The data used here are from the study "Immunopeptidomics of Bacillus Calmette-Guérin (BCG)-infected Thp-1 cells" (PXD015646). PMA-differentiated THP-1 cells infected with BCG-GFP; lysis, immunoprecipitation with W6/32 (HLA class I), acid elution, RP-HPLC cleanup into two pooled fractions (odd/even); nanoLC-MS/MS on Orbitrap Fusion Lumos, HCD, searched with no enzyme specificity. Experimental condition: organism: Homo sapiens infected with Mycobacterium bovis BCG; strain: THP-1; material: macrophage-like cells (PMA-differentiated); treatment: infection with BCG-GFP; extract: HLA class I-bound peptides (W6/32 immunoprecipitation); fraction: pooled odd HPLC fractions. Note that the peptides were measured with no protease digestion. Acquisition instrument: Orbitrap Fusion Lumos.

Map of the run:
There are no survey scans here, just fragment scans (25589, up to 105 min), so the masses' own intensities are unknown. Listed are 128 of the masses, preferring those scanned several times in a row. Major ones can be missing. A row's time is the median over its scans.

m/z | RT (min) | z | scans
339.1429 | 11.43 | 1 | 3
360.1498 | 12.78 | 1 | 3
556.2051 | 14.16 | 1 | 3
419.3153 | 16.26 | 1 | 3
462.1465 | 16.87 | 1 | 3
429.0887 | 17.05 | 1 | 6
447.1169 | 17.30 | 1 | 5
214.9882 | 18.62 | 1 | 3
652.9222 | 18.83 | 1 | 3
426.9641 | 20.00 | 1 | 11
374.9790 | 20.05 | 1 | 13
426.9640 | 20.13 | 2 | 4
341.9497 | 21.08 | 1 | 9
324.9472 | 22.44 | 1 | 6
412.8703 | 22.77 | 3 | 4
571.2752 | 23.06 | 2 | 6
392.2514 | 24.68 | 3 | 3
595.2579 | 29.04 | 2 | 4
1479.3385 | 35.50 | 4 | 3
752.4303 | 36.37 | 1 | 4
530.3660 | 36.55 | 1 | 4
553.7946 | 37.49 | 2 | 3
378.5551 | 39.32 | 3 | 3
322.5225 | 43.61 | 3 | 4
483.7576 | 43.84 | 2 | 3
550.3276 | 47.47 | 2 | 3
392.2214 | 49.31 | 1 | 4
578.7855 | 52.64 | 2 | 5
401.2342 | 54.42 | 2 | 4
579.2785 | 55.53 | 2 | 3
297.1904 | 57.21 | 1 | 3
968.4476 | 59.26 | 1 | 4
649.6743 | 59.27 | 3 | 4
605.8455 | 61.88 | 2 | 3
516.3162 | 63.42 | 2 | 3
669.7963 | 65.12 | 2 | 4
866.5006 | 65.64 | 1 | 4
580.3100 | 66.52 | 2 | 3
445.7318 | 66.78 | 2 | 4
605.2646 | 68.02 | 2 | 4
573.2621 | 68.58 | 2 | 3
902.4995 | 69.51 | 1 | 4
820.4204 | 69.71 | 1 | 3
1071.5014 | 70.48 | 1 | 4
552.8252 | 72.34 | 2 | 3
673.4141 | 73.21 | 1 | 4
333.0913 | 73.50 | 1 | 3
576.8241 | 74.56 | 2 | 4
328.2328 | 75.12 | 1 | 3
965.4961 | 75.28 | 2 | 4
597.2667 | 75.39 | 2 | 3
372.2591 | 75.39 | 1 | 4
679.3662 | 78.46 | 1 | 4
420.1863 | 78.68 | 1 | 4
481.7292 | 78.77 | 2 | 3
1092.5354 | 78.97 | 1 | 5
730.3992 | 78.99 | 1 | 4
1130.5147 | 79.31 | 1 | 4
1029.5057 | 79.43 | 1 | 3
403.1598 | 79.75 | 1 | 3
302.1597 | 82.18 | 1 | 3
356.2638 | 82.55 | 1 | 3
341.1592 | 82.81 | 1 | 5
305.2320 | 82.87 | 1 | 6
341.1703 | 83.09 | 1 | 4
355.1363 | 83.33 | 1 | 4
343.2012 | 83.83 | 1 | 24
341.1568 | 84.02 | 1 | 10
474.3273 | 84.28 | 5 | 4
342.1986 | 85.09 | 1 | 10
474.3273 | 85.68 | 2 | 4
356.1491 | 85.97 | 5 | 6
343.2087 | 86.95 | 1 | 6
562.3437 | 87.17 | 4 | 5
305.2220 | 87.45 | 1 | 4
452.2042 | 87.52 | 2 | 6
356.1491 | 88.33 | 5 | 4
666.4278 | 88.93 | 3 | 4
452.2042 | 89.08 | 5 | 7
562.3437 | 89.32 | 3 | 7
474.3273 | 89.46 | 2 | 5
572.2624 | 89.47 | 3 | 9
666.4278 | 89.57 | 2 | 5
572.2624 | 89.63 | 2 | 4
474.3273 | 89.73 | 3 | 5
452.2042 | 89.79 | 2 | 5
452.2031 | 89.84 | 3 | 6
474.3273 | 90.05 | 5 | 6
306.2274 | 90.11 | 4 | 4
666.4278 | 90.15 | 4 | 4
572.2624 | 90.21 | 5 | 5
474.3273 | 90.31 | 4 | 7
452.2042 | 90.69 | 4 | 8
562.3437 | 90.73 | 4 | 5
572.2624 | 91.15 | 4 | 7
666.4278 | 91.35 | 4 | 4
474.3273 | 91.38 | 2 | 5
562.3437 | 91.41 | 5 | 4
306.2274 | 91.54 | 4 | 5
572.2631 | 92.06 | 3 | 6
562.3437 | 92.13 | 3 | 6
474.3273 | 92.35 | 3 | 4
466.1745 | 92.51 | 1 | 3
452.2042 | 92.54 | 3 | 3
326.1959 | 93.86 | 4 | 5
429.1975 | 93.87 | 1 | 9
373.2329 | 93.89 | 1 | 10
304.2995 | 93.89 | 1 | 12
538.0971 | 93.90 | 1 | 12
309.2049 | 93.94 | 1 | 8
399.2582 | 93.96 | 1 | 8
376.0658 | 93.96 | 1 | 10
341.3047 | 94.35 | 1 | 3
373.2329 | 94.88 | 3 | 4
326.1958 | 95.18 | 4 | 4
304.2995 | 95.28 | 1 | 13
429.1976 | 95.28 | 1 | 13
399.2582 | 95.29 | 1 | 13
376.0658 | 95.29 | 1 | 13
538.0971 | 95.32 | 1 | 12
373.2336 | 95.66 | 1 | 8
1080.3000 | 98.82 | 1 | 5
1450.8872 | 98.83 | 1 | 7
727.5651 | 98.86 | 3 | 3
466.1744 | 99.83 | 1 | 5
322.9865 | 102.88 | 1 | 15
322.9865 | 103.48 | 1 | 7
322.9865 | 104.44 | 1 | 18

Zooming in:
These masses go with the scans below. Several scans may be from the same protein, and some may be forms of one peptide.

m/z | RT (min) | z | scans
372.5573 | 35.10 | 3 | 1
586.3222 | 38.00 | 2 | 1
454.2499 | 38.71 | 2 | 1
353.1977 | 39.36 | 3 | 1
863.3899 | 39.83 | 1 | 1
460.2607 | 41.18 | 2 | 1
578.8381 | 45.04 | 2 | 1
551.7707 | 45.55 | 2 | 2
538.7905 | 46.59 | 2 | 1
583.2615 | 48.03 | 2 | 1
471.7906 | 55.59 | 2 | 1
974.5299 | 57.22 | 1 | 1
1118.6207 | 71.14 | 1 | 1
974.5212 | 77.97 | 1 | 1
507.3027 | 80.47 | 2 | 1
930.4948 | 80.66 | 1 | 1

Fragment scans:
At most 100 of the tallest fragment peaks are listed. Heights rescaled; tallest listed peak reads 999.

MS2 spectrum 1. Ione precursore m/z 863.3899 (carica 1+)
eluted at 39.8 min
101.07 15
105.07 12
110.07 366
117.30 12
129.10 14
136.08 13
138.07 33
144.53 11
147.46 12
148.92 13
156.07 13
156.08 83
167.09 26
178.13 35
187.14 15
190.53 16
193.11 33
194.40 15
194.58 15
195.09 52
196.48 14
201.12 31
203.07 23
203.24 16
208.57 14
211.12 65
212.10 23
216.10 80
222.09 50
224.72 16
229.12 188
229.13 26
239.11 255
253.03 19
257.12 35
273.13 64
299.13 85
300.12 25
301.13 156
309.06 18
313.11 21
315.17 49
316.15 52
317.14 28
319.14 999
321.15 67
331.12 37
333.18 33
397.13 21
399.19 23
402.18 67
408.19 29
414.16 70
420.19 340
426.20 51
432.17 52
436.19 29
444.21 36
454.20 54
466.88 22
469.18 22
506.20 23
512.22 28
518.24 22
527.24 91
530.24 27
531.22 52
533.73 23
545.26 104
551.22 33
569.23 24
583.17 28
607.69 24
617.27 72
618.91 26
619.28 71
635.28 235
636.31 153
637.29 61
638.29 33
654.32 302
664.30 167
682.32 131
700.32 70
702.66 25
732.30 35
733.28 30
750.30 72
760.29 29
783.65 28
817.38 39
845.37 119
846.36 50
Plausible peptides:
1. IDSQTHY, good
Explained peaks: imm Q (101.07), imm H (110.07), imm Y (136.08), a(2) (201.12), DS internal (203.07), TH-CO internal (211.12), SQ internal (216.10), b(2) (229.12), TH internal (239.11), SQT-H2O internal (299.13), y(2)-H2O (301.13), DSQ-H2O internal (313.11), b(3) (316.15), SQT internal (317.14), y(2) (319.14), DSQ internal (331.12), y(3)-H2O (402.18), y(3) (420.19), b(4)-H2O (426.20), DSQT internal (432.17), b(4) (444.21), SQTH internal (454.20), b(5)-H2O (527.24), y(4)-H2O (530.24), y(4)-NH3 (531.22), b(5) (545.26), y(5)-H2O (617.27), y(5) (635.28), a(6) (654.32), b(6)-H2O (664.30), b(6) (682.32), y(6)-H2O (732.30), y(6)-NH3 (733.28), y(6) (750.30), p-H2O (845.37), p-NH3 (846.36)

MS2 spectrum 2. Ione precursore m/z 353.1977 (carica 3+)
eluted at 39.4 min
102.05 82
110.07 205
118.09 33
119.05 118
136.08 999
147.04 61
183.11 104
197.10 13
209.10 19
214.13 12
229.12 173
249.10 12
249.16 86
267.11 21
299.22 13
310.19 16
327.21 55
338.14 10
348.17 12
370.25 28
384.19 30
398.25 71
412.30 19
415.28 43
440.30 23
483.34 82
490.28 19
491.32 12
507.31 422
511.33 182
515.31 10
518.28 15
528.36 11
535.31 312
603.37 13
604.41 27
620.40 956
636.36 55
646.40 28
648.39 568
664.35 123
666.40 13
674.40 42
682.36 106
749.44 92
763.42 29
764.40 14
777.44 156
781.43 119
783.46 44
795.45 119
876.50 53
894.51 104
Plausible peptides:
1. YLGRLAHEV, firm
Source protein: Large ribosomal subunit protein uL13 (RPL13A, P40429, Homo sapiens)
Explained peaks: imm E (102.05), imm H (110.07), y(1) (118.09), imm Y (136.08), y(2)-H2O (229.12), a(2) (249.16), LGR internal (327.21), AHE internal (338.14), y(3) (384.19), GRLA internal (398.25), LGRL internal (440.30), b(5) (603.37), a(6) (646.40), b(6) (674.40), y(7)-H2O (763.42), y(7)-NH3 (764.40), y(7) (781.43), y(8)-H2O (876.50), y(8) (894.51)

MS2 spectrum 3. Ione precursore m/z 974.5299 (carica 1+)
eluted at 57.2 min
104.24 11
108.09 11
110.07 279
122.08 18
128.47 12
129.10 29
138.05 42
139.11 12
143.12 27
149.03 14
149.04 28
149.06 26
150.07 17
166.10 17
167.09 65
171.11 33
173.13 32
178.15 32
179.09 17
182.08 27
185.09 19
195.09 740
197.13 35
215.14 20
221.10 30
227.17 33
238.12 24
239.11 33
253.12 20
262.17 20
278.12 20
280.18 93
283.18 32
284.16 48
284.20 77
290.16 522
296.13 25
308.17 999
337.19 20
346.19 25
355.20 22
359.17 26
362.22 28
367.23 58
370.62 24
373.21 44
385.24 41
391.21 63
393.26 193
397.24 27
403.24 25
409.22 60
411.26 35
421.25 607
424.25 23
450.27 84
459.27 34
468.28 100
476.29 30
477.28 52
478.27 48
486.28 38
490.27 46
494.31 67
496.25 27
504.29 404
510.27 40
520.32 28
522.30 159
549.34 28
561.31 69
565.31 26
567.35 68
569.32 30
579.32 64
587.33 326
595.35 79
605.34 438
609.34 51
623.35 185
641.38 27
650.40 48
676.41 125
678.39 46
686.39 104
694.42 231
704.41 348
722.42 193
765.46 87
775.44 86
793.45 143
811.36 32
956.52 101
Plausible peptides:
1. HGLLTTVAY, firm
Source protein: Glycerol kinase 3 (GK3, Q14409, Homo sapiens) (or a close relative)
Explained peaks: imm H (110.07), GL-CO internal (143.12), a(2) (167.09), GL internal (171.11), y(1) (182.08), b(2) (195.09), LT-H2O internal (197.13), LT internal (215.14), LL internal (227.17), y(2) (253.12), a(3) (280.18), GLL internal (284.20), b(3) (308.17), TTVA internal (373.21), GLLT internal (385.24), a(4) (393.26), b(4)-H2O (403.24), b(4) (421.25), a(5) (494.31), b(5)-H2O (504.29), b(5) (522.30), a(6) (595.35), b(6)-H2O (605.34), b(6) (623.35), a(7) (694.42), b(7)-H2O (704.41), b(7) (722.42), a(8) (765.46), b(8)-H2O (775.44), b(8) (793.45), p-H2O (956.52)

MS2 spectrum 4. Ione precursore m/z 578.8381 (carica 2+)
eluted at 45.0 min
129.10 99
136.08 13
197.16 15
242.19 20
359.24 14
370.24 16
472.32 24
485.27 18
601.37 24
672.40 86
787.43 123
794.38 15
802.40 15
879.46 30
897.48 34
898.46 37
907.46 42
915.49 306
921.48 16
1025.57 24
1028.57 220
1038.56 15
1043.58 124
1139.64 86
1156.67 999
Plausible peptides:
1. KLQDAEIARL, firm
Source protein: Protein S100-A6 (S100A6, P06703, Homo sapiens)
Explained peaks: b(2) (242.19), y(3) (359.24), b(3) (370.24), y(4) (472.32), b(4) (485.27), y(5) (601.37), y(6) (672.40), y(7) (787.43), y(8)-H2O (897.48), y(8)-NH3 (898.46), y(8) (915.49), b(9) (1025.57), y(9) (1028.57), p (1156.67)

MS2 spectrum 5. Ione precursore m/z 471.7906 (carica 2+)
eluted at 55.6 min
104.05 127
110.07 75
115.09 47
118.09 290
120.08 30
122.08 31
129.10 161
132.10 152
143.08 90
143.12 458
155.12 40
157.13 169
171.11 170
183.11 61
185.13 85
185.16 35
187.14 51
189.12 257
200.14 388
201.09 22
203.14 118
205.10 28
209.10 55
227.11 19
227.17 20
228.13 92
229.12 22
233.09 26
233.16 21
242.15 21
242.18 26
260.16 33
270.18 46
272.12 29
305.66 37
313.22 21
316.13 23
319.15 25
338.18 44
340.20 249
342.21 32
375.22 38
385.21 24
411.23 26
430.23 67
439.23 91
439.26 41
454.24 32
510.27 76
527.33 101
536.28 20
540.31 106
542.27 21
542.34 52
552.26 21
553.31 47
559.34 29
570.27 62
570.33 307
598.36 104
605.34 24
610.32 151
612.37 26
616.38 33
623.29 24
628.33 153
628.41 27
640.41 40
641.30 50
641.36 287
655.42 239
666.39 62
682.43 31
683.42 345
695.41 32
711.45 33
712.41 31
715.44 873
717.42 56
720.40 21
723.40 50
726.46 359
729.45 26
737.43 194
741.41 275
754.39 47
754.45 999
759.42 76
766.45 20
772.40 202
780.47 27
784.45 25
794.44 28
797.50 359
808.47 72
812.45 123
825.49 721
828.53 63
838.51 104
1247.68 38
Plausible peptides:
1. NLSRVIAAV, firm
Source protein: Huntingtin (HTT, P42858, Homo sapiens)
Explained peaks: AA-CO internal (115.09), y(1) (118.09), AA internal (143.08), IA-CO internal (157.13), y(2)-H2O (171.11), IA internal (185.13), y(2) (189.12), a(2) (200.14), b(2) (228.13), y(3)-H2O (242.15), y(3) (260.16), b(6)^2 (342.21), b(4)-NH3 (454.24), a(5) (542.34), b(5)-NH3 (553.31), b(5) (570.33), y(6) (628.41), a(6) (655.42), b(6)-NH3 (666.39), b(6) (683.42), y(7) (715.44), a(7) (726.46), b(7)-NH3 (737.43), b(7) (754.45), a(8) (797.50), b(8)-NH3 (808.47), b(8) (825.49), y(8) (828.53)

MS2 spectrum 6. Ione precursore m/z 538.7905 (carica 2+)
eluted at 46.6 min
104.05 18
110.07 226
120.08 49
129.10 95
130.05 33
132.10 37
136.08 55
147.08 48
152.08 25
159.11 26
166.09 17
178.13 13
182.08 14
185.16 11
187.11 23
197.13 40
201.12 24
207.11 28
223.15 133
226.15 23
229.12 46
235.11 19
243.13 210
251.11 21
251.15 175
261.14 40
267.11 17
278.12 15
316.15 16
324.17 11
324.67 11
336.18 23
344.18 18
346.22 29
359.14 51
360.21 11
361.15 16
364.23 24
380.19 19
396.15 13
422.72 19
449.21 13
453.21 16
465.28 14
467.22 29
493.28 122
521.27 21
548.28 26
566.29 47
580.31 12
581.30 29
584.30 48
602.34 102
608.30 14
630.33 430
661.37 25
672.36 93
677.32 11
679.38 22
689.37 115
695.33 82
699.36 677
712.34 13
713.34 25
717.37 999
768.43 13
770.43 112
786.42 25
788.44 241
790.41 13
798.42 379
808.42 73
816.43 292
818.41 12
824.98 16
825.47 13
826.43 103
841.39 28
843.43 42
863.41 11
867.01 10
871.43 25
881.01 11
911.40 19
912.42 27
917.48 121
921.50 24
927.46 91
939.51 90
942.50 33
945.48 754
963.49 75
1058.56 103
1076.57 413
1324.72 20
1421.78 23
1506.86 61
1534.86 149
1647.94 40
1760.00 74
Plausible peptides:
1. HLLEHSVEL, firm
Source protein: Focadhesin (FOCAD, Q5VW36, Homo sapiens)
Explained peaks: imm H (110.07), y(1) (132.10), SV-CO internal (159.11), SV internal (187.11), VE-CO internal (201.12), a(2) (223.15), VE internal (229.12), y(2)-H2O (243.13), b(2) (251.15), y(2) (261.14), EH internal (267.11), SVE internal (316.15), HSV internal (324.17), b(3)-H2O (346.22), y(3) (360.21), b(3) (364.23), LEH internal (380.19), EHSV internal (453.21), a(4) (465.28), LEHS internal (467.22), b(4) (493.28), y(5)-H2O (566.29), y(5) (584.30), a(5) (602.34), b(5) (630.33), a(6) (689.37), y(6)-H2O (695.33), b(6)-H2O (699.36), y(6) (713.34), b(6) (717.37), a(7) (788.44), b(7)-H2O (798.42), y(7)-H2O (808.42), b(7) (816.43), y(7) (826.43), a(8) (917.48), y(8)-H2O (921.50), b(8)-H2O (927.46), y(8) (939.51), b(8) (945.48), p (1076.57)
Likely interfering peptide: YAEMGTRTF (2+, m/z 538.25): y(1) (166.09), b(2) (235.11), y(5) (581.30), y(6) (712.34), y(7) (841.39), y(8) (912.42)

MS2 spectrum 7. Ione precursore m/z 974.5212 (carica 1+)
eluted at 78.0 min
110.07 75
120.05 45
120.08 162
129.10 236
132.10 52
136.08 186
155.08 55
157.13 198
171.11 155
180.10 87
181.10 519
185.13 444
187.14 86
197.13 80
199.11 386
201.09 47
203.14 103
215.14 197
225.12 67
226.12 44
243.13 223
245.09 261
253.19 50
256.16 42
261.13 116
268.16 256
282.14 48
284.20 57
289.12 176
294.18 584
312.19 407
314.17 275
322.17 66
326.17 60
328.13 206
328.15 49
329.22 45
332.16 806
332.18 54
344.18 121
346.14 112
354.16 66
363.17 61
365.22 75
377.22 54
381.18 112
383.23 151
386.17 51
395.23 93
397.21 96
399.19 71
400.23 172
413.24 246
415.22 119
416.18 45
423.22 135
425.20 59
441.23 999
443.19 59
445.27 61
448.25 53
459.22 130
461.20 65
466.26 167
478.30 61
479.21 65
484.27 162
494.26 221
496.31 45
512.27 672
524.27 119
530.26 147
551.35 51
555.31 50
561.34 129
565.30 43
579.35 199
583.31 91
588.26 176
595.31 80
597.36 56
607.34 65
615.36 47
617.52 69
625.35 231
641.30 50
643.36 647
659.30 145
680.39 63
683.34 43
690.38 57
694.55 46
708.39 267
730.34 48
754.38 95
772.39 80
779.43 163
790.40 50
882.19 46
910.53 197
Plausible peptides:
1. ALM[Oxidation]PTLEAL, firm
Source protein: Histone acetyltransferase p300 (EP300, Q09472, Homo sapiens) (or a close relative)
Explained peaks: y(1) (132.10), a(2) (157.13), b(2) (185.13), y(2) (203.14), b(3)-CH4SO (268.16), y(3)-H2O (314.17), b(3) (332.16), y(3) (332.18), b(4)-CH4SO (365.22), y(4) (445.27), b(5)-CH4SO (466.26), b(5) (530.26), b(6)-CH4SO (579.35), y(6)-H2O (625.35), y(6) (643.36), b(7)-CH4SO (708.39), b(7)-H2O (754.38), b(7) (772.39), b(8)-CH4SO (779.43), y(7) (790.40), p-CH4SO (910.53)

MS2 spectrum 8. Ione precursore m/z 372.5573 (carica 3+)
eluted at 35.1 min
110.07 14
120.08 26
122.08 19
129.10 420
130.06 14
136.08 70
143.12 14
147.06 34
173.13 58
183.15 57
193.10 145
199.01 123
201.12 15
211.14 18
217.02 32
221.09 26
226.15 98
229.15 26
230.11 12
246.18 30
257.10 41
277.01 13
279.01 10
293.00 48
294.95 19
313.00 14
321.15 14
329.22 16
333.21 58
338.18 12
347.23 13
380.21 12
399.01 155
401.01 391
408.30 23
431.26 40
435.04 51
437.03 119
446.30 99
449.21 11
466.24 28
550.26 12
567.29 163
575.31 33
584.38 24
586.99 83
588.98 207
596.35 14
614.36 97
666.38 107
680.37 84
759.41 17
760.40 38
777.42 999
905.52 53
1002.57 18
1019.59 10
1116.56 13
Plausible peptides:
1. IPKPITQRY, firm
Source protein: Neuron navigator 3 (NAV3, Q8IVL0, Homo sapiens)
Explained peaks: imm Y (136.08), a(2) (183.15), b(2) (211.14), y(2)-NH3 (321.15), y(2) (338.18), y(6)-H2O^2 (380.21), y(3)-NH3 (449.21), y(3) (466.24), y(4)-NH3 (550.26), y(4) (567.29), PITQR internal (596.35), y(5) (680.37), y(6)-H2O (759.41), y(6)-NH3 (760.40), y(6) (777.42), y(7) (905.52), y(8) (1002.57)

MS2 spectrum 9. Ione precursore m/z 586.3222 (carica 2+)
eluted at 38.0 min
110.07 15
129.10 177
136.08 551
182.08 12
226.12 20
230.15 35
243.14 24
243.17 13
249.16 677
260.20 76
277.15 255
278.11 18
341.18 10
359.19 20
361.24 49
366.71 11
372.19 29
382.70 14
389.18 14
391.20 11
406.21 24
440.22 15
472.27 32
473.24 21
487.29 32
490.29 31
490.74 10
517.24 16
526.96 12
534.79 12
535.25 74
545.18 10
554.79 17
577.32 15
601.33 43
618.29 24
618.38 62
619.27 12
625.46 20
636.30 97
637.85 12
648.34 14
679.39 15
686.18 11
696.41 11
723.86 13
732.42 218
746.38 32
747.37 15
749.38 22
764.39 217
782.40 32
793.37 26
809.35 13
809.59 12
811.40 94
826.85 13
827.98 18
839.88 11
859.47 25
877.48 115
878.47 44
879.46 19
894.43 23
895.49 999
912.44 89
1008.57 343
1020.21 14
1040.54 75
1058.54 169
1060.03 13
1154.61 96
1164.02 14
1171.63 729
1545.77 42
Plausible peptides:
1. YLYNKETKL, firm
Source protein: Receptor-type tyrosine-protein phosphatase C (PTPRC, P08575, Homo sapiens)
Explained peaks: imm Y (136.08), TK internal (230.15), NK internal (243.14), y(2)-NH3 (243.17), a(2) (249.16), y(2) (260.20), b(2) (277.15), YN internal (278.11), KET-H2O internal (341.18), KET internal (359.19), y(3) (361.24), y(6)^2 (366.71), NKE internal (372.19), LYN internal (391.20), YNK internal (406.21), b(3) (440.22), y(4)-H2O (472.27), NKET internal (473.24), KETK internal (487.29), y(4) (490.29), YNKE internal (535.25), y(5) (618.38), y(6) (732.42), b(6) (811.40), y(7)-H2O (877.48), b(7)-H2O (894.43), y(7) (895.49), b(7) (912.44), y(8) (1008.57), b(8) (1040.54), p (1171.63)

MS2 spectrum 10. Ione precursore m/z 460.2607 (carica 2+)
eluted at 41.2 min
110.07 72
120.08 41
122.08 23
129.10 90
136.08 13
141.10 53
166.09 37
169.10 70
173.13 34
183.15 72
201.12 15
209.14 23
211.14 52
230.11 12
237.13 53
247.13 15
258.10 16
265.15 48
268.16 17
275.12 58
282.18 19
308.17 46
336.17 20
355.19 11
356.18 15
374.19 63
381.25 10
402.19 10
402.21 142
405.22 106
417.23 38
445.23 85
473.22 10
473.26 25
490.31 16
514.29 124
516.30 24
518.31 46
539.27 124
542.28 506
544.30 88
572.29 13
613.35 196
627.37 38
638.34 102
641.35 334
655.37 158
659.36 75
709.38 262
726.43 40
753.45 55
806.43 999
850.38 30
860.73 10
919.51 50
Plausible peptides:
1. LPAVHHVF, firm
Source protein: Huntingtin (HTT, P42858, Homo sapiens)
Explained peaks: imm H (110.07), imm F (120.08), PA-CO internal (141.10), y(1) (166.09), PA internal (169.10), a(2) (183.15), VH-CO internal (209.14), b(2) (211.14), VH internal (237.13), HH-CO internal (247.13), y(2) (265.15), PAV internal (268.16), HH internal (275.12), b(3) (282.18), AVH internal (308.17), y(6)^2 (355.19), VHH internal (374.19), b(4) (381.25), y(3) (402.21), PAVH internal (405.22), AVHH internal (445.23), a(5) (490.31), b(5) (518.31), y(4) (539.27), PAVHH internal (542.28), a(6) (627.37), y(5) (638.34), PAVHHV internal (641.35), b(6) (655.37), y(6) (709.38), y(7) (806.43), p (919.51)

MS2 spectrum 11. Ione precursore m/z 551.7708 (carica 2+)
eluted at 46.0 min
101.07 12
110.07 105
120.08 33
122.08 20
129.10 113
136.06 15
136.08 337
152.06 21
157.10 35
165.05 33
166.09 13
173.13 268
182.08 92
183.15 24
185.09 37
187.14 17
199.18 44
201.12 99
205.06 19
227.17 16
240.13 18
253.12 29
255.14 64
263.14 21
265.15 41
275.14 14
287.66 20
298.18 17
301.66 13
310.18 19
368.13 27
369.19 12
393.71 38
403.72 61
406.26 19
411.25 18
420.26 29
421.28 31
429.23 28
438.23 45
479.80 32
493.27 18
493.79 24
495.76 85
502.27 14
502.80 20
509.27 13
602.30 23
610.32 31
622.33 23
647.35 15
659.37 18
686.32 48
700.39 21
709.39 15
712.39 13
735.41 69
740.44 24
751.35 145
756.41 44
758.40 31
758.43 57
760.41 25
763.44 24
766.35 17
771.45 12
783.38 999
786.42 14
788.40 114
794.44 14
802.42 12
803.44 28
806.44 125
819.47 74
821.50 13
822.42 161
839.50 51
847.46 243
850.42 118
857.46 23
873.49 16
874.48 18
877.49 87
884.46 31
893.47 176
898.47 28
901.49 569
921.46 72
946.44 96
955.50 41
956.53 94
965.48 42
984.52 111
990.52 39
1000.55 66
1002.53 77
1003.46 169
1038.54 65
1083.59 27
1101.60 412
Plausible peptides:
1. M[Oxidation]GYIRNVAY, good
Source protein: Focadhesin (FOCAD, Q5VW36, Homo sapiens)
Explained peaks: imm Y (136.08), y(1) (182.08), b(2) (205.06), y(2) (253.12), b(3) (368.13), y(5) (622.33), y(6) (735.41), b(6) (751.35), b(7)-CH4SO (786.42), a(7) (822.42), b(7) (850.42), b(8)-CH4SO (857.46), y(7) (898.47), b(8) (921.46), y(8) (955.50)
Likely interfering peptide: LPSPVTAQKY (2+, m/z 552.31): b(3) (298.18), y(2) (310.18), y(3) (438.23), y(4) (509.27), y(5) (610.32), y(6) (709.39), b(8) (794.44), y(7) (806.44), y(8) (893.47), y(9) (990.52)

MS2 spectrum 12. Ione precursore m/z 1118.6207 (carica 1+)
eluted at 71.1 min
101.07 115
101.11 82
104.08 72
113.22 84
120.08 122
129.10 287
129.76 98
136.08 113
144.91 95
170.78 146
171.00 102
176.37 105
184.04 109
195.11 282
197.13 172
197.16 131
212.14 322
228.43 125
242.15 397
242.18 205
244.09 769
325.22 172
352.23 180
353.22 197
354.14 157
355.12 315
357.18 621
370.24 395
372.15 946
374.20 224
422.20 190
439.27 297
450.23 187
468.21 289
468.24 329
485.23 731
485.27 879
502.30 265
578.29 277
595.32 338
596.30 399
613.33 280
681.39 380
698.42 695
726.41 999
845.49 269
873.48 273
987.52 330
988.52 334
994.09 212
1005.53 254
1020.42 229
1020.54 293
Plausible peptides:
1. KLQDQIFNL, firm
Source protein: Regulator of G-protein signaling 10 (RGS10, O43665, Homo sapiens)
Explained peaks: imm Q (101.07), a(1) (101.11), imm F (120.08), b(2) (242.18), LQD internal (357.18), b(3) (370.24), QDQ internal (372.15), b(4)-NH3 (468.24), LQDQ internal (485.23), b(4) (485.27), b(5)-H2O (595.32), b(5)-NH3 (596.30), b(5) (613.33), a(6) (698.42), b(6) (726.41), a(7) (845.49), b(7) (873.48), b(8) (987.52)

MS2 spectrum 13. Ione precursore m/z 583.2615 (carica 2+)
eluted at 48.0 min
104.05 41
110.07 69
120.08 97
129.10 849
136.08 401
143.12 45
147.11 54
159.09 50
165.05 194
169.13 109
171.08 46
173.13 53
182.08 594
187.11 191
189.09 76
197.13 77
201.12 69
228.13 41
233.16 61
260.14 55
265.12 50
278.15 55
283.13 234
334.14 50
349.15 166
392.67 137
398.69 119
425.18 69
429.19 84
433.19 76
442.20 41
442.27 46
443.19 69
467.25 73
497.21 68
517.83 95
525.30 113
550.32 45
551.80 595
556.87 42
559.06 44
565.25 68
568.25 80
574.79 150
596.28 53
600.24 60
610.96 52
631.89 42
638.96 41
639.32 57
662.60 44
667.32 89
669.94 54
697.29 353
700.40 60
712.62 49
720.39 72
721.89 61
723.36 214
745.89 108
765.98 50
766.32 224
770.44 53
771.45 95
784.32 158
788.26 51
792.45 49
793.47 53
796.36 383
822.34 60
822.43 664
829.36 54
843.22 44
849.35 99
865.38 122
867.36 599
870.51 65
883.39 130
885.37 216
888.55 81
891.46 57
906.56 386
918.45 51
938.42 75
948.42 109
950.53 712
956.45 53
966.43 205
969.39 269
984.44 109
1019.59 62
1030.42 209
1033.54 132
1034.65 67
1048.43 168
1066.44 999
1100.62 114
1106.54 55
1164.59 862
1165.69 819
Plausible peptides:
1. VPFDHAESTY, firm
Source protein: 6-phosphogluconolactonase (PGLS, O95336, Homo sapiens)
Explained peaks: imm H (110.07), imm F (120.08), imm Y (136.08), a(2) (169.13), y(1) (182.08), b(2) (197.13), y(2)-H2O (265.12), y(2) (283.13), b(7)^2 (398.69), HAES internal (425.18), b(8)-H2O^2 (433.19), b(8)^2 (442.20), PFDH internal (497.21), PFDHA internal (568.25), b(5) (596.28), a(6) (639.32), b(6) (667.32), PFDHAE internal (697.29), b(7) (796.36), b(8)-H2O (865.38), b(8) (883.39), a(9) (956.45), b(9)-H2O (966.43), y(8) (969.39), b(9) (984.44), y(9)-H2O (1048.43), y(9) (1066.44)

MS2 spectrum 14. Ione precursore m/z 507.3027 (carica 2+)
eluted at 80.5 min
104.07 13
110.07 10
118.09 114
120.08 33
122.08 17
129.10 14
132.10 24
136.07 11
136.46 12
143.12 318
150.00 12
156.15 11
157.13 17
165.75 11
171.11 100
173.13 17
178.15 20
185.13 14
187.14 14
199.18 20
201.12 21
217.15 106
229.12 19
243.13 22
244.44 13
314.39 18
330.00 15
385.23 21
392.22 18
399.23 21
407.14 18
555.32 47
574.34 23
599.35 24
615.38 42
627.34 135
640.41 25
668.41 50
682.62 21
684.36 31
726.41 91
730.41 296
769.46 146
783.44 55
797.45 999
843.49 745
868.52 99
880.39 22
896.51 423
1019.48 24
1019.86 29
Plausible peptides:
1. GLLDRLEVV, firm
Source protein: Striatin-interacting protein 2 (STRIP2, Q9ULQ0, Homo sapiens)
Explained peaks: y(1) (118.09), a(2) (143.12), b(2) (171.11), LD-CO internal (201.12), y(2) (217.15), LD internal (229.12), LE internal (243.13), b(5) (555.32), y(5) (615.38), a(6) (640.41), b(6) (668.41), y(6) (730.41), a(7) (769.46), b(7) (797.45), y(7) (843.49), a(8) (868.52), b(8) (896.51)

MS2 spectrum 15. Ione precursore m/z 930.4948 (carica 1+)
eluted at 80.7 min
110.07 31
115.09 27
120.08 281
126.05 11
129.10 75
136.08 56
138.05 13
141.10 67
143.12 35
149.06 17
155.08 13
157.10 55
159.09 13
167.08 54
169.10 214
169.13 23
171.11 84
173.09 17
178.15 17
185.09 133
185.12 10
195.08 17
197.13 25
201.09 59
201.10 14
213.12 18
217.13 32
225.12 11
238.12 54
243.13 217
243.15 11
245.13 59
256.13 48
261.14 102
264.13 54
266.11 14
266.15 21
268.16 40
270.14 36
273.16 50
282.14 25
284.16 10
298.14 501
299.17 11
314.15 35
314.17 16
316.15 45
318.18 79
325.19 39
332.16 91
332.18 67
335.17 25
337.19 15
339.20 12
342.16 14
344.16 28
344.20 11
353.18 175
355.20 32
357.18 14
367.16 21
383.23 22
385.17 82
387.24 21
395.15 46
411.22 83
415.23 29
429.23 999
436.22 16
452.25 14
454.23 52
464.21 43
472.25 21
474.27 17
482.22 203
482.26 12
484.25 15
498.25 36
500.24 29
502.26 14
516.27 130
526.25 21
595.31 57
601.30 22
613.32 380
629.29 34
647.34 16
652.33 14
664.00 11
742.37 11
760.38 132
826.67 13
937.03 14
Plausible peptides:
1. VAFPSPAEL, firm
Source protein: Interferon regulatory factor 7 (IRF7, Q92985, Homo sapiens)
Explained peaks: imm F (120.08), PA-CO internal (141.10), a(2) (143.12), PS-CO internal (157.10), PS-H2O internal (167.08), PA internal (169.10), b(2) (171.11), AE-CO internal (173.09), PS internal (185.09), AE internal (201.09), FP-CO internal (217.13), SPA-H2O internal (238.12), y(2)-H2O (243.13), FP internal (245.13), SPA internal (256.13), y(2) (261.14), PSP-H2O internal (264.13), PSP internal (282.14), PAE internal (298.14), FPS-H2O internal (314.15), y(3)-H2O (314.17), b(3) (318.18), FPS internal (332.16), y(3) (332.18), PSPA internal (353.18), SPAE internal (385.17), a(4) (387.24), y(4)-H2O (411.22), b(4) (415.23), y(4) (429.23), a(5) (474.27), PSPAE internal (482.22), b(5)-H2O (484.25), y(5)-H2O (498.25), b(5) (502.26), y(5) (516.27), y(6)-H2O (595.31), y(6) (613.32), y(7)-H2O (742.37), y(7) (760.38)

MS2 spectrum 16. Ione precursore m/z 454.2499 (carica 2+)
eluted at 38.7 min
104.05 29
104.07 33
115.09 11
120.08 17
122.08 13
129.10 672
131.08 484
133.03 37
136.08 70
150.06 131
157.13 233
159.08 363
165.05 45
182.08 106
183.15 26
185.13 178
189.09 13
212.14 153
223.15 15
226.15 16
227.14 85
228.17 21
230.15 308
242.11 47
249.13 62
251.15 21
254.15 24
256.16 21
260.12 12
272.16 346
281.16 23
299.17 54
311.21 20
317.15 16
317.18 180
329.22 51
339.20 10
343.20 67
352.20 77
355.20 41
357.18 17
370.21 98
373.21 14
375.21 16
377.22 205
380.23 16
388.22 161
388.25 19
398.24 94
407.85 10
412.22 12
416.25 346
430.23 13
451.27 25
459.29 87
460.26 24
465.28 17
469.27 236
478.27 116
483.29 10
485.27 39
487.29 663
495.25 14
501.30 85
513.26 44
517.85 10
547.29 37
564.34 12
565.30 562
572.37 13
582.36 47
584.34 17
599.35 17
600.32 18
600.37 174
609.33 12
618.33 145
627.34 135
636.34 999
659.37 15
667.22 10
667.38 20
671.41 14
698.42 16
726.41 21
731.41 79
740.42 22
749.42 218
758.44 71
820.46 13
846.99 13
Plausible peptides:
1. SAIASTKVM, firm
Source protein: Armadillo repeat-containing protein 1 (ARMC1, Q9NVT9, Homo sapiens)
Explained peaks: imm M (104.05), a(2) (131.08), y(1) (150.06), AI-CO internal (157.13), b(2) (159.08), AI internal (185.13), ST internal (189.09), TK-H2O internal (212.14), KV internal (228.17), TK internal (230.15), AST-H2O internal (242.11), y(2) (249.13), b(3)-H2O (254.15), AIA internal (256.16), AST internal (260.12), b(3) (272.16), STK-H2O internal (299.17), TKV-H2O internal (311.21), STK internal (317.18), TKV internal (329.22), b(4) (343.20), IAST internal (373.21), y(7)^2 (375.21), y(3) (377.22), ASTK internal (388.22), b(5)-H2O (412.22), STKV internal (416.25), b(5) (430.23), y(4)-H2O (460.26), y(4) (478.27), b(6)-H2O (513.26), y(5)-H2O (547.29), y(5) (565.30), y(6)-H2O (618.33), y(6) (636.34), b(7) (659.37), y(7)-H2O (731.41), b(8)-H2O (740.42), y(7) (749.42), b(8) (758.44), y(8) (820.46)

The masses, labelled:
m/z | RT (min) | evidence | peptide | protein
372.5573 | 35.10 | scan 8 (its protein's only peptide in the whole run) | IPKPITQRY | NAV3 (rests on one peptide)
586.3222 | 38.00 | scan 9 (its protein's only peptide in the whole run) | YLYNKETKL | PTPRC (rests on one peptide)
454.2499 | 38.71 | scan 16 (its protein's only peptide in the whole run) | SAIASTKVM | ARMC1 (rests on one peptide)
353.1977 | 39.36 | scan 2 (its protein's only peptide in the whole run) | YLGRLAHEV | RPL13A (rests on one peptide)
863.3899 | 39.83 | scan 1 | IDSQTHY | -
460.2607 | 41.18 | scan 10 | LPAVHHVF | HTT
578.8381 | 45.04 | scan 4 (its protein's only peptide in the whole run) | KLQDAEIARL | S100A6 (rests on one peptide)
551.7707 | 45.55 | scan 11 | M[Oxidation]GYIRNVAY | FOCAD
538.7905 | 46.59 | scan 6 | HLLEHSVEL | FOCAD
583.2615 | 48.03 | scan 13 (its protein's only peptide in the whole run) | VPFDHAESTY | PGLS (rests on one peptide)
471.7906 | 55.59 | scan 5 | NLSRVIAAV | HTT
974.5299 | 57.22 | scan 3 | HGLLTTVAY | GK3 (or a close relative)
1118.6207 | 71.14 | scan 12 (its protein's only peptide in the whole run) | KLQDQIFNL | RGS10 (rests on one peptide)
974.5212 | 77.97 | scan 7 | ALM[Oxidation]PTLEAL | EP300 (or a close relative)
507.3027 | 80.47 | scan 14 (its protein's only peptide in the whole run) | GLLDRLEVV | STRIP2 (rests on one peptide)
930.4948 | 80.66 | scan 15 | VAFPSPAEL | IRF7

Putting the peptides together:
- Scans 5 and 10: 2 peptides of Huntingtin (HTT, P42858, Homo sapiens). These scans cover residues 1001-1009 and 2183-2190 of its 3142 residues.
- Scans 6 and 11: 2 peptides of Focadhesin (FOCAD, Q5VW36, Homo sapiens). These scans cover residues 291-299 and 1648-1656 of its 1801 residues.